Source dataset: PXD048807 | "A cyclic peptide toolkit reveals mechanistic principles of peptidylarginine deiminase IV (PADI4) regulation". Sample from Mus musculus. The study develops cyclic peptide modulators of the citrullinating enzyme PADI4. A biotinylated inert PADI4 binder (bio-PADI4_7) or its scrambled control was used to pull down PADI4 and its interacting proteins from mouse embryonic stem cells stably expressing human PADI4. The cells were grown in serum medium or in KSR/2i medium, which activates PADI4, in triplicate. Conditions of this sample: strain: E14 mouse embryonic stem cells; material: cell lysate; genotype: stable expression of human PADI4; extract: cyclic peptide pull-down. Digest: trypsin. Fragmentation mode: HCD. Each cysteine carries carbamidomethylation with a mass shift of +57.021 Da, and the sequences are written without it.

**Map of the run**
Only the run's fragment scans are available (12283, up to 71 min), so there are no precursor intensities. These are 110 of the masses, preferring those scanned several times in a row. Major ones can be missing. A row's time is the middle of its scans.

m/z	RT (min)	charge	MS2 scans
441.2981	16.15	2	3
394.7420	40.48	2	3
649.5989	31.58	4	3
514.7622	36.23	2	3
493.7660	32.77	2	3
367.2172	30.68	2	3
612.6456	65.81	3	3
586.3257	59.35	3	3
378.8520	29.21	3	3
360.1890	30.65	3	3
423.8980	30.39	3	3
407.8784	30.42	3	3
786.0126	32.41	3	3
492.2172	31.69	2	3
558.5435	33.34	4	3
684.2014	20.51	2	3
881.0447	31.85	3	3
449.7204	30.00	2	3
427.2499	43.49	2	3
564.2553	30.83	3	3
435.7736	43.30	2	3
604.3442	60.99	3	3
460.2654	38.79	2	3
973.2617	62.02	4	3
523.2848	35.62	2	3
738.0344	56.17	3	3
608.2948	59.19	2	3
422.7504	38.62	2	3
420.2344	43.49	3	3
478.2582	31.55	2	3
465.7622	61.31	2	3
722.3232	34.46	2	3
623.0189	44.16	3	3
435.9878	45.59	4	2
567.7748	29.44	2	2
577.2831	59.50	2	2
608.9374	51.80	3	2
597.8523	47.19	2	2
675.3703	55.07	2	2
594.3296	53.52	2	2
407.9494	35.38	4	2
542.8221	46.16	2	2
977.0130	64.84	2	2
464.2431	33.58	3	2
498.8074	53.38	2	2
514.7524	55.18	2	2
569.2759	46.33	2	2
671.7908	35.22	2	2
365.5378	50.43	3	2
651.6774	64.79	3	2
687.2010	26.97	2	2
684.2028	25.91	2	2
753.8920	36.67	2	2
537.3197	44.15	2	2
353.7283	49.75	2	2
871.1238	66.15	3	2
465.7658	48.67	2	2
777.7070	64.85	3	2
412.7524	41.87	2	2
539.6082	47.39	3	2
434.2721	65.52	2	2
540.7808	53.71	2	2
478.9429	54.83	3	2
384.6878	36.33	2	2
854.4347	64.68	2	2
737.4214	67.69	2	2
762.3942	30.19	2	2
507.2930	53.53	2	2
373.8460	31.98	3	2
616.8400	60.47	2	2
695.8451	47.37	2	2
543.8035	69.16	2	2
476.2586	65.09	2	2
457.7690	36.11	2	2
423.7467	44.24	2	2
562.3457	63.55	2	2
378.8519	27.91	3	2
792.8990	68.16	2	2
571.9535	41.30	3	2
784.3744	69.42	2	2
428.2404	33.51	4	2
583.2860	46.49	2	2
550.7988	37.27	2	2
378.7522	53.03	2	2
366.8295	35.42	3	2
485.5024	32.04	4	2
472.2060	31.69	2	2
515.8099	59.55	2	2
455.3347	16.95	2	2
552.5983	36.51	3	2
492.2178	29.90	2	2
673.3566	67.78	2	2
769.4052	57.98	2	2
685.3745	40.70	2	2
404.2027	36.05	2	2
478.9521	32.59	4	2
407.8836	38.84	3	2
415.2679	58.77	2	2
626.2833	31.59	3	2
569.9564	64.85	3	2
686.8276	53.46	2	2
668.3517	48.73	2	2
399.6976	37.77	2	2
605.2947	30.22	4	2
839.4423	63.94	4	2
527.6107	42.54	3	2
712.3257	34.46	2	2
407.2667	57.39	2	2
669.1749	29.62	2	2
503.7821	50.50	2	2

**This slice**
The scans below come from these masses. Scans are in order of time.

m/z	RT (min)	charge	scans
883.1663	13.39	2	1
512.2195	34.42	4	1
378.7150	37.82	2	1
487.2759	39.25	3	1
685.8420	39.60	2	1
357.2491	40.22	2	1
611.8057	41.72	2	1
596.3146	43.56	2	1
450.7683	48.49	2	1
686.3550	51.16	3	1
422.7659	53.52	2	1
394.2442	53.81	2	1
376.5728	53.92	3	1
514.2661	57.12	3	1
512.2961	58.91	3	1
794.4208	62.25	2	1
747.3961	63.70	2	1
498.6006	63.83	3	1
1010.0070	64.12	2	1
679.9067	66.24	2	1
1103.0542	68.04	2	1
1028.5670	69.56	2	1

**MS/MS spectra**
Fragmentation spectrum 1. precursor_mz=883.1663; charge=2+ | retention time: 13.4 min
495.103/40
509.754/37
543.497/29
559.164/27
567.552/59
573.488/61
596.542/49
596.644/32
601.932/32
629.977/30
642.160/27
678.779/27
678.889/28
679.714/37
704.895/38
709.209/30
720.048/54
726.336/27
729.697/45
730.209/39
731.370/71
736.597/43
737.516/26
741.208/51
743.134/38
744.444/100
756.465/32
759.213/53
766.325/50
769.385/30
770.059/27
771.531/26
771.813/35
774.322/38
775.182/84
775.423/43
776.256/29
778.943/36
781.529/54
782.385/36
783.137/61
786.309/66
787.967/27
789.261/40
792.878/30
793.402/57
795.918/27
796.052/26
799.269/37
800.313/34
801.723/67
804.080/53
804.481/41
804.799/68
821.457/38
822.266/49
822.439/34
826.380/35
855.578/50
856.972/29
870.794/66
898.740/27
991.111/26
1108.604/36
Best candidate: none found

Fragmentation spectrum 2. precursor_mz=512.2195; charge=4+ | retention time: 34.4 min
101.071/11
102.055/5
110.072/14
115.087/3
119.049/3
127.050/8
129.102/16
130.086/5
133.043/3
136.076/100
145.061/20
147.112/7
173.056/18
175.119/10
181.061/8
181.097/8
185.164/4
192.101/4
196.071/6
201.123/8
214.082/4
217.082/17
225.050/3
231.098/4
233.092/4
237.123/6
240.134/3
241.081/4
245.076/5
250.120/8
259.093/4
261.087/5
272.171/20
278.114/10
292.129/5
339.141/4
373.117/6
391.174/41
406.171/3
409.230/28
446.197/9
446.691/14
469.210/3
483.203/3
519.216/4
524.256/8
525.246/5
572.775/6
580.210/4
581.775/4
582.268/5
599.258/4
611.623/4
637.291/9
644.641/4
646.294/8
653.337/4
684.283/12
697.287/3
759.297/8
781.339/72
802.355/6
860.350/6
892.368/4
Best candidate: DGSSNHVYNYQPCDHPR (prob. 99%)
Marked peaks:
175.119	y1
272.171	y2
409.230	y3
524.256	y4
684.283	y5
781.339	y6
391.174	y6++
173.056	b2
697.287	b7
860.350	b8
892.368	y7-NH3
446.197	y7-H2O++
446.691	y7-NH3++
580.210	b6-H2O
145.061	a2
250.120	internal YN-CO
278.114	internal YN
292.129	internal YQ
339.141	internal SNH
373.117	internal PCD
406.171	internal NYQ
101.071	immonium Q
110.072	immonium H
133.043	immonium C(cam)
136.076	immonium Y

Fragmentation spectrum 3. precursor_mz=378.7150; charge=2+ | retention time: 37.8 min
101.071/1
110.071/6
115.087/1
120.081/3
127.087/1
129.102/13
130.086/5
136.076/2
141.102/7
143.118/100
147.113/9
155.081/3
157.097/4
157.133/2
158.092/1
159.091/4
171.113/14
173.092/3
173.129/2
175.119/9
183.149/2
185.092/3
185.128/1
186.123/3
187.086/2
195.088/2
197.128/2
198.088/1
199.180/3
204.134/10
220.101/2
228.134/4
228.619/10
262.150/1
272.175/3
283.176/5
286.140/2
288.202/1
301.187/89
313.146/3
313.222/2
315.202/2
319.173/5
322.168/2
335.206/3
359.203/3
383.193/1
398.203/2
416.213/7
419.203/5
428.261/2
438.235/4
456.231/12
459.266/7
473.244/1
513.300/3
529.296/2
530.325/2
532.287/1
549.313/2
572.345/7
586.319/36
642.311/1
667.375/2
Best candidate: GLGLDPGK (prob. 99%)
Marked peaks:
147.113	y1
204.134	y2
301.187	y3
416.213	y4
529.296	y5
586.319	y6
171.113	b2
228.134	b3
129.102	y1-H2O
130.086	y1-NH3
186.123	y2-H2O
283.176	y3-H2O
398.203	y4-H2O
438.235	b5-H2O
143.118	a2
127.087	internal PG-CO
155.081	internal PG
286.140	internal GLD
383.193	internal GLDP

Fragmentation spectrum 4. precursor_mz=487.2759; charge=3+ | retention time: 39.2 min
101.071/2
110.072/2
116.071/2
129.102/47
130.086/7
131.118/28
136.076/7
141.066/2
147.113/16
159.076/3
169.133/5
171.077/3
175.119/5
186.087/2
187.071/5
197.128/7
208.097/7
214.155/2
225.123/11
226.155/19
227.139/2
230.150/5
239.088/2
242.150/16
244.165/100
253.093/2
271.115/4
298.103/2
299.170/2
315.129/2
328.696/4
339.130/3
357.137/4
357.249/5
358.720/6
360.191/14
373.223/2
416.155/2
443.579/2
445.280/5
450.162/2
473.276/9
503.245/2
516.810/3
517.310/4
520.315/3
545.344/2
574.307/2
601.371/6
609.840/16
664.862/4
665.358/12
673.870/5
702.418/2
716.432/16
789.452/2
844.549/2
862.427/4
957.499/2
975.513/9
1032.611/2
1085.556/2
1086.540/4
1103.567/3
Best candidate: LQGESTKPVYIPK (prob. 99%)
Marked peaks:
147.113	y1
244.165	y2
357.249	y3
520.315	y4
716.432	y6
358.720	y6++
1032.611	y9
516.810	y9++
609.840	y11++
673.870	y12++
242.150	b2
299.170	b3
1103.567	b10
129.102	y1-H2O
130.086	y1-NH3
226.155	y2-H2O
227.139	y2-NH3
664.862	y12-H2O++
665.358	y12-NH3++
225.123	b2-NH3
1085.556	b10-H2O
1086.540	b10-NH3
214.155	a2
159.076	internal GE-CO
169.133	internal PV-CO
186.087	internal QG
187.071	internal GE
197.128	internal PV
230.150	internal TK
315.129	internal QGE
360.191	internal PVY
473.276	internal PVYI
101.071	immonium Q
136.076	immonium Y
517.310	y9++ isotope

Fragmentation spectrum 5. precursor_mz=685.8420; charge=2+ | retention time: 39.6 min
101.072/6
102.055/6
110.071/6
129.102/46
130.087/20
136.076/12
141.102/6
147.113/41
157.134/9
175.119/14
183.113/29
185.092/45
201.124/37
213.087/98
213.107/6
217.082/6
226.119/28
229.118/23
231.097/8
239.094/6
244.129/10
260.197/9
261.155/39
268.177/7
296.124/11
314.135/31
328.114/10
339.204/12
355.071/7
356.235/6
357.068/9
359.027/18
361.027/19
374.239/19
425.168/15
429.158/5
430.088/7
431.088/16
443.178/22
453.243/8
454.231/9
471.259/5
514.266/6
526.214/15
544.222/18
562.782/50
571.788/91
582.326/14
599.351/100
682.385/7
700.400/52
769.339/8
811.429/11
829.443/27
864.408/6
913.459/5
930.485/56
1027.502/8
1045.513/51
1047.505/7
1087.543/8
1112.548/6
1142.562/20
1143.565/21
Best candidate: LDPDTETPQLNK (prob. 99%)
Marked peaks:
147.113	y1
261.155	y2
374.239	y3
599.351	y5
700.400	y6
829.443	y7
930.485	y8
1045.513	y9
1142.562	y10
571.788	y10++
229.118	b2
129.102	y1-H2O
130.087	y1-NH3
244.129	y2-NH3
582.326	y5-NH3
682.385	y6-H2O
811.429	y7-H2O
913.459	y8-NH3
1027.502	y9-H2O
562.782	y10-H2O++
201.124	a2
185.092	internal DP-CO
213.087	internal DP
217.082	internal DT
226.119	internal PQ
231.097	internal TE
296.124	internal PDT-H2O
314.135	internal PDT
328.114	internal DPD
339.204	internal PQL
429.158	internal DPDT
443.178	internal PDTE
453.243	internal PQLN
544.222	internal PDTET
101.072	immonium Q
102.055	immonium E
1143.565	y10 isotope

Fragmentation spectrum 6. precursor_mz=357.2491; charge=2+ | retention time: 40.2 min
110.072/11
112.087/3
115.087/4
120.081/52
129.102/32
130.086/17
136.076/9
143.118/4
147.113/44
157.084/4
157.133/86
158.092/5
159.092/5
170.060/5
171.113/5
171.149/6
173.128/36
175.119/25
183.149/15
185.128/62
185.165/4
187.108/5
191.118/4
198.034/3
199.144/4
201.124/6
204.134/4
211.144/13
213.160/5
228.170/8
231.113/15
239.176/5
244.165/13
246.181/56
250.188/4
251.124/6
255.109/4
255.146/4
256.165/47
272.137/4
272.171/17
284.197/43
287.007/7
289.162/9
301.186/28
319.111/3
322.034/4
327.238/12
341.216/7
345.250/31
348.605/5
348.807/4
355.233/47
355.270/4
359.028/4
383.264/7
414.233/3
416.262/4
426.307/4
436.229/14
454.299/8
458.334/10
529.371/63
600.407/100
Best candidate: IAAIVVK (prob. 99%)
Marked peaks:
147.113	y1
246.181	y2
345.250	y3
458.334	y4
529.371	y5
600.407	y6
185.128	b2
256.165	b3
129.102	y1-H2O
130.086	y1-NH3
327.238	y3-H2O
157.133	a2
228.170	a3
171.149	internal VV-CO
185.165	internal IV-CO
199.144	internal VV
213.160	internal IV
284.197	internal AIV
355.233	internal AAIV
383.264	internal AIVV

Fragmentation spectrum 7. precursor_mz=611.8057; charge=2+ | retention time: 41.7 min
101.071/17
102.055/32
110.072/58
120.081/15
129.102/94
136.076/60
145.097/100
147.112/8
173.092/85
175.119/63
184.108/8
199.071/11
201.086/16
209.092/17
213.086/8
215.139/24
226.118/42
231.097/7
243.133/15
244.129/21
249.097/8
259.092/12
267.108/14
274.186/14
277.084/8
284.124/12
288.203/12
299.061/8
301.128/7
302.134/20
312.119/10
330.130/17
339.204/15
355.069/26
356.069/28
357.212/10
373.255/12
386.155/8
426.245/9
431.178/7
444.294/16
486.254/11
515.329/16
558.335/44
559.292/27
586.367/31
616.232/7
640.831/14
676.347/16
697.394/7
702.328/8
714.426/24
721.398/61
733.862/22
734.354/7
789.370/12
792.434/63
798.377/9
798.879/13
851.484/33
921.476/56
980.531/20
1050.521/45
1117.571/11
Best candidate: TAEEAYNAVVR (prob. 99%)
Marked peaks:
175.119	y1
274.186	y2
373.255	y3
444.294	y4
558.335	y5
721.398	y6
792.434	y7
921.476	y8
1050.521	y9
173.092	b2
302.134	b3
431.178	b4
284.124	b3-H2O
145.097	a2
201.086	internal AE
231.097	internal EE-CO
259.092	internal EE
312.119	internal AEE-H2O
330.130	internal AEE
102.055	immonium E
136.076	immonium Y

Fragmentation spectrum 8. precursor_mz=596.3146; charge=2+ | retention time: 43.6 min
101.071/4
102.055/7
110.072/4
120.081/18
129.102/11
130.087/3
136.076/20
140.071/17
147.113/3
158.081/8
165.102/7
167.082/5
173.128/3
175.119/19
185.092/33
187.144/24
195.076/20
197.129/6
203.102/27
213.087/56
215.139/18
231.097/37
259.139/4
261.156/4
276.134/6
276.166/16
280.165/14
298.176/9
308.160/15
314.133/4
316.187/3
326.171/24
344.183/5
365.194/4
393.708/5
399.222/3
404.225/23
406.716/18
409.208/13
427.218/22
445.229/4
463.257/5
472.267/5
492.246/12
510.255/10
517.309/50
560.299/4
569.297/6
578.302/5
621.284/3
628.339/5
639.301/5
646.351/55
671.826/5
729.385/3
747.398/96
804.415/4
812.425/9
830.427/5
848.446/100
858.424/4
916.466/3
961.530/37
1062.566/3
Best candidate: ETLTTELQTR (prob. 99%)
Marked peaks:
175.119	y1
276.166	y2
404.225	y3
517.309	y4
646.351	y5
747.398	y6
848.446	y7
961.530	y8
231.097	b2
344.183	b3
445.229	b4
916.466	b8
259.139	y2-NH3
628.339	y5-H2O
729.385	y6-H2O
365.194	y6-H2O++
472.267	y8-H2O++
213.087	b2-H2O
326.171	b3-H2O
427.218	b4-H2O
102.055	a1
203.102	a2
316.187	a3
187.144	internal TL-CO
197.129	internal TL-H2O
215.139	internal TL
101.071	immonium Q

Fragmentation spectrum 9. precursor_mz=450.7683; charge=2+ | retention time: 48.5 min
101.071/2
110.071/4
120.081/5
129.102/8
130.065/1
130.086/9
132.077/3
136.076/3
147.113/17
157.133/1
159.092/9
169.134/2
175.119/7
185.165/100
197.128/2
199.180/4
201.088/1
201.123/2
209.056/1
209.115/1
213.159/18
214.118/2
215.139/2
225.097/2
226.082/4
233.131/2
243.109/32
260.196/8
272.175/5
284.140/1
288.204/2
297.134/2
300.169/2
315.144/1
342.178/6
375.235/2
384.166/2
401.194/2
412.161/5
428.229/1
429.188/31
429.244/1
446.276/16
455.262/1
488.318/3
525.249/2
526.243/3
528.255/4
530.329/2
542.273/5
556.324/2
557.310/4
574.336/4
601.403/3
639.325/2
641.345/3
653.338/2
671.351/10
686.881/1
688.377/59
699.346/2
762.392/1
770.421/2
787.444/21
Best candidate: LVNQWIK (prob. 99%)
Marked peaks:
147.113	y1
260.196	y2
446.276	y3
574.336	y4
688.377	y5
787.444	y6
213.159	b2
455.262	b4
641.345	b5
129.102	y1-H2O
130.086	y1-NH3
429.244	y3-NH3
556.324	y4-H2O
557.310	y4-NH3
671.351	y5-NH3
770.421	y6-NH3
185.165	a2
214.118	internal VN
243.109	internal NQ
272.175	internal WI-CO
300.169	internal WI
315.144	internal QW
342.178	internal VNQ
428.229	internal QWI
429.188	internal NQW
528.255	internal VNQW
542.273	internal NQWI
101.071	immonium Q
159.092	immonium W

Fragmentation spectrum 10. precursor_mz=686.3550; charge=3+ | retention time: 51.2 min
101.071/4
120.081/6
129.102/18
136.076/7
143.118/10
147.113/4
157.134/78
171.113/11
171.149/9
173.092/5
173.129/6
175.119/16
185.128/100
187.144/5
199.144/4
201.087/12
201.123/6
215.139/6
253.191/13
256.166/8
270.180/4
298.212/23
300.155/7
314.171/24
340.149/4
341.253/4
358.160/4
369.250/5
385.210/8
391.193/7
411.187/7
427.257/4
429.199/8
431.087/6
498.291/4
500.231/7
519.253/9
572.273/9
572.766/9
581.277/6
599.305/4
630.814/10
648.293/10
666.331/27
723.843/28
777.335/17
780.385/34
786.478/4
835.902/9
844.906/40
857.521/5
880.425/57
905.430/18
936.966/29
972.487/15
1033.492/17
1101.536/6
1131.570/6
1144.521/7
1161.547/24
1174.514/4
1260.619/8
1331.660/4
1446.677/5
Best candidate: LALAELDAVQQKEEQSER (prob. 99%)
Marked peaks:
175.119	y1
391.193	y3
519.253	y4
648.293	y5
777.335	y6
905.430	y7
1033.492	y8
1161.547	y9
581.277	y9++
1260.619	y10
630.814	y10++
1331.660	y11
666.331	y11++
1446.677	y12
723.843	y12++
780.385	y13++
844.906	y14++
880.425	y15++
936.966	y16++
972.487	y17++
185.128	b2
298.212	b3
369.250	b4
498.291	b5
1144.521	y9-NH3
572.273	y9-H2O++
572.766	y9-NH3++
835.902	y14-H2O++
157.134	a2
341.253	a4
143.118	internal AV-CO
171.113	internal AV
173.092	internal AE-CO
201.087	internal AE
256.166	internal ALA
300.155	internal LDA
314.171	internal LAE
340.149	internal ELD-H2O
358.160	internal ELD
385.210	internal ALAE
427.257	internal LAEL
429.199	internal AELD
101.071	immonium Q

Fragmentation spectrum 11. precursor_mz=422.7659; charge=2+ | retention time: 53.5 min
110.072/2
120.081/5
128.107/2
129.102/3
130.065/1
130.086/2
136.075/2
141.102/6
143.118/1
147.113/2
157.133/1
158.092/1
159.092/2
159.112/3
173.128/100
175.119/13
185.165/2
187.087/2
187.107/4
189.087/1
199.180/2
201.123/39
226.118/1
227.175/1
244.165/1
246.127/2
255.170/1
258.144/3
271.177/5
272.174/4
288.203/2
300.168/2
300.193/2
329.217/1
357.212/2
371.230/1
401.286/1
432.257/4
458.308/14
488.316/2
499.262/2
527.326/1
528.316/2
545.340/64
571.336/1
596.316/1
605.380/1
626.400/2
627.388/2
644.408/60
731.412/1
Best candidate: SLVSGLIR (prob. 99%)
Marked peaks:
175.119	y1
288.203	y2
401.286	y3
458.308	y4
545.340	y5
644.408	y6
201.123	b2
300.193	b3
158.092	y1-NH3
271.177	y2-NH3
527.326	y5-H2O
528.316	y5-NH3
626.400	y6-H2O
627.388	y6-NH3
173.128	a2
159.112	internal VS-CO
187.107	internal VS
199.180	internal LI-CO
227.175	internal LI
258.144	internal SGL
357.212	internal LVSG
371.230	internal SGLI

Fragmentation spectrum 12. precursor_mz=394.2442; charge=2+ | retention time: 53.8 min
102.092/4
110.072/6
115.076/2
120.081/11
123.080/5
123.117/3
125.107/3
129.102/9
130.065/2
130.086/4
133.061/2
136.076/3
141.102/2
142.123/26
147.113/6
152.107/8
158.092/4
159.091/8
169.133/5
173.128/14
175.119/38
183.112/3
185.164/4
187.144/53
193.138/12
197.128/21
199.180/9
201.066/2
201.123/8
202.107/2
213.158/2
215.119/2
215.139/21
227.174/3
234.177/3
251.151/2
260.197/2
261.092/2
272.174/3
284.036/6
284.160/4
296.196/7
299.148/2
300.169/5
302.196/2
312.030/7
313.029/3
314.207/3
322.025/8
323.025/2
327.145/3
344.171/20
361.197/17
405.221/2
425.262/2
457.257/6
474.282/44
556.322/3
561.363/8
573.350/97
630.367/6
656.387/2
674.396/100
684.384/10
Best candidate: no peptide assigned

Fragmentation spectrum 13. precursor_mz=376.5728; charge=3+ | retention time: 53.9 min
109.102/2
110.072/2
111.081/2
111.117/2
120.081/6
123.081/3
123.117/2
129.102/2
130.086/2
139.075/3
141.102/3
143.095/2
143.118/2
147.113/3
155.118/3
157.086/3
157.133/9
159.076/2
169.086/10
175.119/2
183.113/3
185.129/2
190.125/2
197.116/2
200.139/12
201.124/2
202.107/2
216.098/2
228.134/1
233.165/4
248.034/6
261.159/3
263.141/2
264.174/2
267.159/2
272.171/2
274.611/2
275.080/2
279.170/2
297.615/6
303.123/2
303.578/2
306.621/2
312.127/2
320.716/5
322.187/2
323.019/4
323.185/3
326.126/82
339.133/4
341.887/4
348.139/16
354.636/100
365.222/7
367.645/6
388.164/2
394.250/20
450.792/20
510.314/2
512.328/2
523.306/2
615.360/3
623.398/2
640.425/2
Best candidate: NIIFLVRPR (prob. 99%)
Marked peaks:
175.119	y1
272.171	y2
264.174	y4++
640.425	y5
320.716	y5++
394.250	y6++
450.792	y7++
228.134	b2
510.314	y4-NH3
623.398	y5-NH3
200.139	a2
120.081	immonium F

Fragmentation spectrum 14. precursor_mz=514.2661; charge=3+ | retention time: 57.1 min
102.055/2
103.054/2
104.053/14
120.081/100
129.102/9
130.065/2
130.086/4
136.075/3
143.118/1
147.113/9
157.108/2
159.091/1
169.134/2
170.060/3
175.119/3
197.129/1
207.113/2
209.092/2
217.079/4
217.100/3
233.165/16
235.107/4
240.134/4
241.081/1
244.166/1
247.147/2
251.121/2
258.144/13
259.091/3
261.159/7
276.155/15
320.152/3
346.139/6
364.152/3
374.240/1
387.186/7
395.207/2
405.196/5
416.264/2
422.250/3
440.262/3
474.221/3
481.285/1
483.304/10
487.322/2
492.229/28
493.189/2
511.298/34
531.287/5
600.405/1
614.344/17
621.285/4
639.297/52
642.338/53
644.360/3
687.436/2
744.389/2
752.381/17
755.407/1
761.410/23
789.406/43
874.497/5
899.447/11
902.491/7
Best candidate: RPVSAMFIFSEEK (prob. 99%)
Marked peaks:
147.113	y1
276.155	y2
405.196	y3
492.229	y4
639.297	y5
320.152	y5++
752.381	y6
899.447	y7
440.262	b4
511.298	b5
642.338	b6
789.406	b7
395.207	b7++
902.491	b8
129.102	y1-H2O
130.086	y1-NH3
258.144	y2-H2O
387.186	y3-H2O
474.221	y4-H2O
621.285	y5-H2O
422.250	b4-H2O
247.147	b5-H2O++
483.304	a5
614.344	a6
761.410	a7
874.497	a8
169.134	internal PV-CO
197.129	internal PV
207.113	internal FS-CO
217.079	internal SE
233.165	internal FI-CO
235.107	internal FS
241.081	internal EE-H2O
259.091	internal EE
261.159	internal FI
346.139	internal FSE-H2O
364.152	internal FSE
493.189	internal FSEE
102.055	immonium E
104.053	immonium M
120.081	immonium F

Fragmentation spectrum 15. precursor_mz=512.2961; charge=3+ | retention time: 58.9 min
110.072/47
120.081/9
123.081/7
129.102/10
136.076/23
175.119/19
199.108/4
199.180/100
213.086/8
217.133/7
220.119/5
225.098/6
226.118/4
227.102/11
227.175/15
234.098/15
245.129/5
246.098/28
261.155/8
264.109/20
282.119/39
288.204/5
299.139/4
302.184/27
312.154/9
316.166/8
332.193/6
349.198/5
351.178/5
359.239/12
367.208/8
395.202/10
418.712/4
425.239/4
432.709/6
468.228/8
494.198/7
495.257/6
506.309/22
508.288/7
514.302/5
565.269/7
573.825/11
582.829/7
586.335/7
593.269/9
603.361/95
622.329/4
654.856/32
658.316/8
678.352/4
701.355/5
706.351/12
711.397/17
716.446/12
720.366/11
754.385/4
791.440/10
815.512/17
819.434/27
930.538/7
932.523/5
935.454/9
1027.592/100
Best candidate: LIGSHPDVLPFALR (prob. 99%)
Marked peaks:
175.119	y1
288.204	y2
359.239	y3
506.309	y4
603.361	y5
302.184	y5++
716.446	y6
815.512	y7
930.538	y8
1027.592	y9
514.302	y9++
582.829	y10++
654.856	y12++
711.397	y13++
227.175	b2
508.288	b5
720.366	b7
819.434	b8
932.523	b9
586.335	y5-NH3
573.825	y10-H2O++
199.180	a2
791.440	a8
213.086	internal PD
217.133	internal PF-CO
225.098	internal SH
245.129	internal PF
264.109	internal GSH-H2O
282.119	internal GSH
312.154	internal PDV
316.166	internal PFA
395.202	internal IGSH
425.239	internal PDVL
110.072	immonium H
120.081	immonium F
Looks chimeric with: RHPYFYAPELLYYANK (4+, m/z 512.01): y2 261.155, y3 332.193, y4 495.257, y5 658.316, b5 701.355, b7 935.454

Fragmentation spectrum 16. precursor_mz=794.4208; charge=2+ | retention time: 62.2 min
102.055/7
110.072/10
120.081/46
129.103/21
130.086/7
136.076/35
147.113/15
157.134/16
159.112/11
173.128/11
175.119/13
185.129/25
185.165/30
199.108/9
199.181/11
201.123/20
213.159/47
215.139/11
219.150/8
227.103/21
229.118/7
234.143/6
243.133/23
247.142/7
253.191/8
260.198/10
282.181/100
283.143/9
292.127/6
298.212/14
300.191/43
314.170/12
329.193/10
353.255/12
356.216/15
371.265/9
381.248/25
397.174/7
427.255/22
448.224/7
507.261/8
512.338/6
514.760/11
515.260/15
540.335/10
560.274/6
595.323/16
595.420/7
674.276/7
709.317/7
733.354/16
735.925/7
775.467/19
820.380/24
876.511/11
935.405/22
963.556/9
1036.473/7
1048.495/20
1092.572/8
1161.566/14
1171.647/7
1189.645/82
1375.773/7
Best candidate: ALLELIDSPECLSK (prob. 99%)
Marked peaks:
147.113	y1
234.143	y2
507.261	y4
733.354	y6
820.380	y7
935.405	y8
1048.495	y9
1161.566	y10
185.129	b2
298.212	b3
427.255	b4
540.335	b5
129.103	y1-H2O
130.086	y1-NH3
157.134	a2
356.216	internal LLE
102.055	immonium E

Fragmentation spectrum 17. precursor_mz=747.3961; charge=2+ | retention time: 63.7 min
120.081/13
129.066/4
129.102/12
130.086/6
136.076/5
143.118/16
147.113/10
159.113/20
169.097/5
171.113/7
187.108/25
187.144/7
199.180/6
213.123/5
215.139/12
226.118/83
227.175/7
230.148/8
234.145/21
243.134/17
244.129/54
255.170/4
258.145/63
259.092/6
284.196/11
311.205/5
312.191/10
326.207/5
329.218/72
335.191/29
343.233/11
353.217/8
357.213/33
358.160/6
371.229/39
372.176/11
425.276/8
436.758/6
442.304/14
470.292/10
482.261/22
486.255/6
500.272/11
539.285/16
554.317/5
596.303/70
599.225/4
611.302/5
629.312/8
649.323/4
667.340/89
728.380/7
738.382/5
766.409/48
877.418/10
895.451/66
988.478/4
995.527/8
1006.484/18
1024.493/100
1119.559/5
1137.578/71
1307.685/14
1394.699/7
Best candidate: VSGLLEEVAGGFTSK (prob. 99%)
Marked peaks:
147.113	y1
234.145	y2
335.191	y3
482.261	y4
539.285	y5
596.303	y6
667.340	y7
766.409	y8
895.451	y9
1024.493	y10
1137.578	y11
1307.685	y13
187.108	b2
244.129	b3
357.213	b4
470.292	b5
728.380	b7
129.102	y1-H2O
130.086	y1-NH3
1006.484	y10-H2O
1119.559	y11-H2O
169.097	b2-H2O
226.118	b3-H2O
159.113	a2
329.218	a4
442.304	a5
129.066	internal AG
143.118	internal GL-CO
171.113	internal GL
199.180	internal LL-CO
215.139	internal LE-CO
227.175	internal LL
243.134	internal LE
258.145	internal SGL
259.092	internal EE
284.196	internal GLL
358.160	internal EEV
371.229	internal SGLL
372.176	internal LEE
120.081	immonium F

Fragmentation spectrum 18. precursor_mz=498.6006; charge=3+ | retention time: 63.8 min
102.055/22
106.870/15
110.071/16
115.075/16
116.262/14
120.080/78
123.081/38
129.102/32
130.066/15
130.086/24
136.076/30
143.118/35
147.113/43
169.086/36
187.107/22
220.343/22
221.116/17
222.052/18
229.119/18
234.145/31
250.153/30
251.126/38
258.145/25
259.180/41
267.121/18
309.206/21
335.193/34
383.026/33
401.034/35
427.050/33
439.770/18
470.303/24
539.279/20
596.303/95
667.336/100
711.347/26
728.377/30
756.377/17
The same neutral mass as scan 17, at another charge and at about the same time. Recurring here: scan 17's b5, b7, y1, y2, y3, y5, y6 and y7.
Best candidate: VSGLLEEVAGGFTSK (prob. 99%)
Marked peaks:
147.113	y1
234.145	y2
335.193	y3
539.279	y5
596.303	y6
667.336	y7
187.107	b2
470.303	b5
728.377	b7
129.102	y1-H2O
130.086	y1-NH3
229.119	internal EV
258.145	internal SGL
102.055	immonium E
120.080	immonium F

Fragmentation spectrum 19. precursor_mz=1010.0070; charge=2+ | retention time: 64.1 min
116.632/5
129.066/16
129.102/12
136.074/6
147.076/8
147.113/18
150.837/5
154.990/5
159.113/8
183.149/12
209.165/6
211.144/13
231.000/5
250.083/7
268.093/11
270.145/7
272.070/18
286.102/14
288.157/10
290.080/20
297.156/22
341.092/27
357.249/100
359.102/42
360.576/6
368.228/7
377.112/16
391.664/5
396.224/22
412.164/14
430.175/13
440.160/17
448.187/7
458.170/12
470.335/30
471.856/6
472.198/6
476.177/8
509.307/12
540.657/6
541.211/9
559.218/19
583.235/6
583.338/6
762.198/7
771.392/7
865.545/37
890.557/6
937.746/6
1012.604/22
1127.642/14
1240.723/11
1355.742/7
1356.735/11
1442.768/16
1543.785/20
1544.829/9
Best candidate: ECSVTSDLDFPAQVIPLK (prob. 99%)
Marked peaks:
147.113	y1
357.249	y3
470.335	y4
865.545	y8
1012.604	y9
1127.642	y10
1240.723	y11
1355.742	y12
1442.768	y13
290.080	b2
377.112	b3
476.177	b4
129.102	y1-H2O
272.070	b2-H2O
359.102	b3-H2O
458.170	b4-H2O
559.218	b5-H2O
448.187	a4
183.149	internal IP-CO
211.144	internal IP
297.156	internal PAQ
396.224	internal PAQV
509.307	internal PAQVI
1356.735	y12 isotope

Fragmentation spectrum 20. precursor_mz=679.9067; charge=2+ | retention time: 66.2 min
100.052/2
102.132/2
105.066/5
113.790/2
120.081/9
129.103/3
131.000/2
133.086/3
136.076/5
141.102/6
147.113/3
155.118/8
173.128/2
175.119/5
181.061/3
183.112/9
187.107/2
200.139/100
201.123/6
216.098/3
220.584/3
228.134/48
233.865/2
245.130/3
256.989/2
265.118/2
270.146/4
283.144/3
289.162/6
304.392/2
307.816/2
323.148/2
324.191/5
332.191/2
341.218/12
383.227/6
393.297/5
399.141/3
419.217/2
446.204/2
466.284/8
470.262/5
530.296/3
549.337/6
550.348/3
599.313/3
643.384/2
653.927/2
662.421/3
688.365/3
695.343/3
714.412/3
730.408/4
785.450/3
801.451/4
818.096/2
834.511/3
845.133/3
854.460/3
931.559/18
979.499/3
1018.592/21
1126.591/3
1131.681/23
Best candidate: NIISPTALFLAAK (prob. 99%)
Marked peaks:
147.113	y1
549.337	y5
662.421	y6
834.511	y8
931.559	y9
466.284	y9++
1018.592	y10
1131.681	y11
228.134	b2
341.218	b3
129.103	y1-H2O
201.123	y2-NH3
324.191	b3-NH3
200.139	a2
270.146	internal PTA
383.227	internal PTAL
530.296	internal PTALF
643.384	internal PTALFL
120.081	immonium F

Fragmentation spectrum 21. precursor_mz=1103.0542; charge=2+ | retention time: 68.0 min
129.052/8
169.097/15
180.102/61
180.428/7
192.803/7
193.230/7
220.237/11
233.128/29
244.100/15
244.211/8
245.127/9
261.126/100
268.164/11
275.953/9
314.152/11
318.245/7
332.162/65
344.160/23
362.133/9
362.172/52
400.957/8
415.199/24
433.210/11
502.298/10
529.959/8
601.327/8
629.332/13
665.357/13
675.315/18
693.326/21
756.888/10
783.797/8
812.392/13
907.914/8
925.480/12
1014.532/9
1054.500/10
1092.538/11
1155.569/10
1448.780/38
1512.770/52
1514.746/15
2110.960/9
Best candidate: LM[Oxidation]APYTPFLTELM[Oxidation]YQNLK (prob. 90%)
Marked peaks:
502.298	y4
665.357	y5
812.392	y6
925.480	y7
1155.569	y9
1512.770	y12
756.888	y12++
261.126	b2
332.162	b3
693.326	b6
1448.780	y12-CH4SO
268.164	b3-CH4SO
314.152	b3-H2O
675.315	b6-H2O
233.128	a2
169.097	internal AP
245.127	internal PF
344.160	internal PYT-H2O
362.172	internal PYT
433.210	internal APYT

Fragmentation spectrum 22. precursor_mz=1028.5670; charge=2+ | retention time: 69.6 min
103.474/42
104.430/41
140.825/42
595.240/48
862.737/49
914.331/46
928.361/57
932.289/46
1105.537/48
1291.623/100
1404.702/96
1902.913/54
Best candidate: SLQPLLISVLSDSTASPTAR (prob. 60%); alternatively something unlisted (prob. 40%)
Marked peaks:
1105.537	y11
1291.623	y13

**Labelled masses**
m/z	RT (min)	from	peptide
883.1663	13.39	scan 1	no label
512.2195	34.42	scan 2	DGSSNHVYNYQPCDHPR
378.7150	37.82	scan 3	GLGLDPGK
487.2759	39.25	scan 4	LQGESTKPVYIPK
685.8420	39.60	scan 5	LDPDTETPQLNK
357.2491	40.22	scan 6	IAAIVVK
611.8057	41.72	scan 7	TAEEAYNAVVR
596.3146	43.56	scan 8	ETLTTELQTR
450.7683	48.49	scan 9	LVNQWIK
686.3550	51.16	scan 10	LALAELDAVQQKEEQSER
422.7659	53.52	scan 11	SLVSGLIR
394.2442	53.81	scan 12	no label
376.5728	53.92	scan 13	NIIFLVRPR
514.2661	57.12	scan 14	RPVSAMFIFSEEK
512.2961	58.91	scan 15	LIGSHPDVLPFALR
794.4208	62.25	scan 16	ALLELIDSPECLSK
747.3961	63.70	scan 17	VSGLLEEVAGGFTSK
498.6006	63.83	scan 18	VSGLLEEVAGGFTSK
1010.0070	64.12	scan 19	ECSVTSDLDFPAQVIPLK
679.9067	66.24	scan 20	NIISPTALFLAAK
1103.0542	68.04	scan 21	LM[Oxidation]APYTPFLTELM[Oxidation]YQNLK
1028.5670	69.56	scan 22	SLQPLLISVLSDSTASPTAR (uncertain)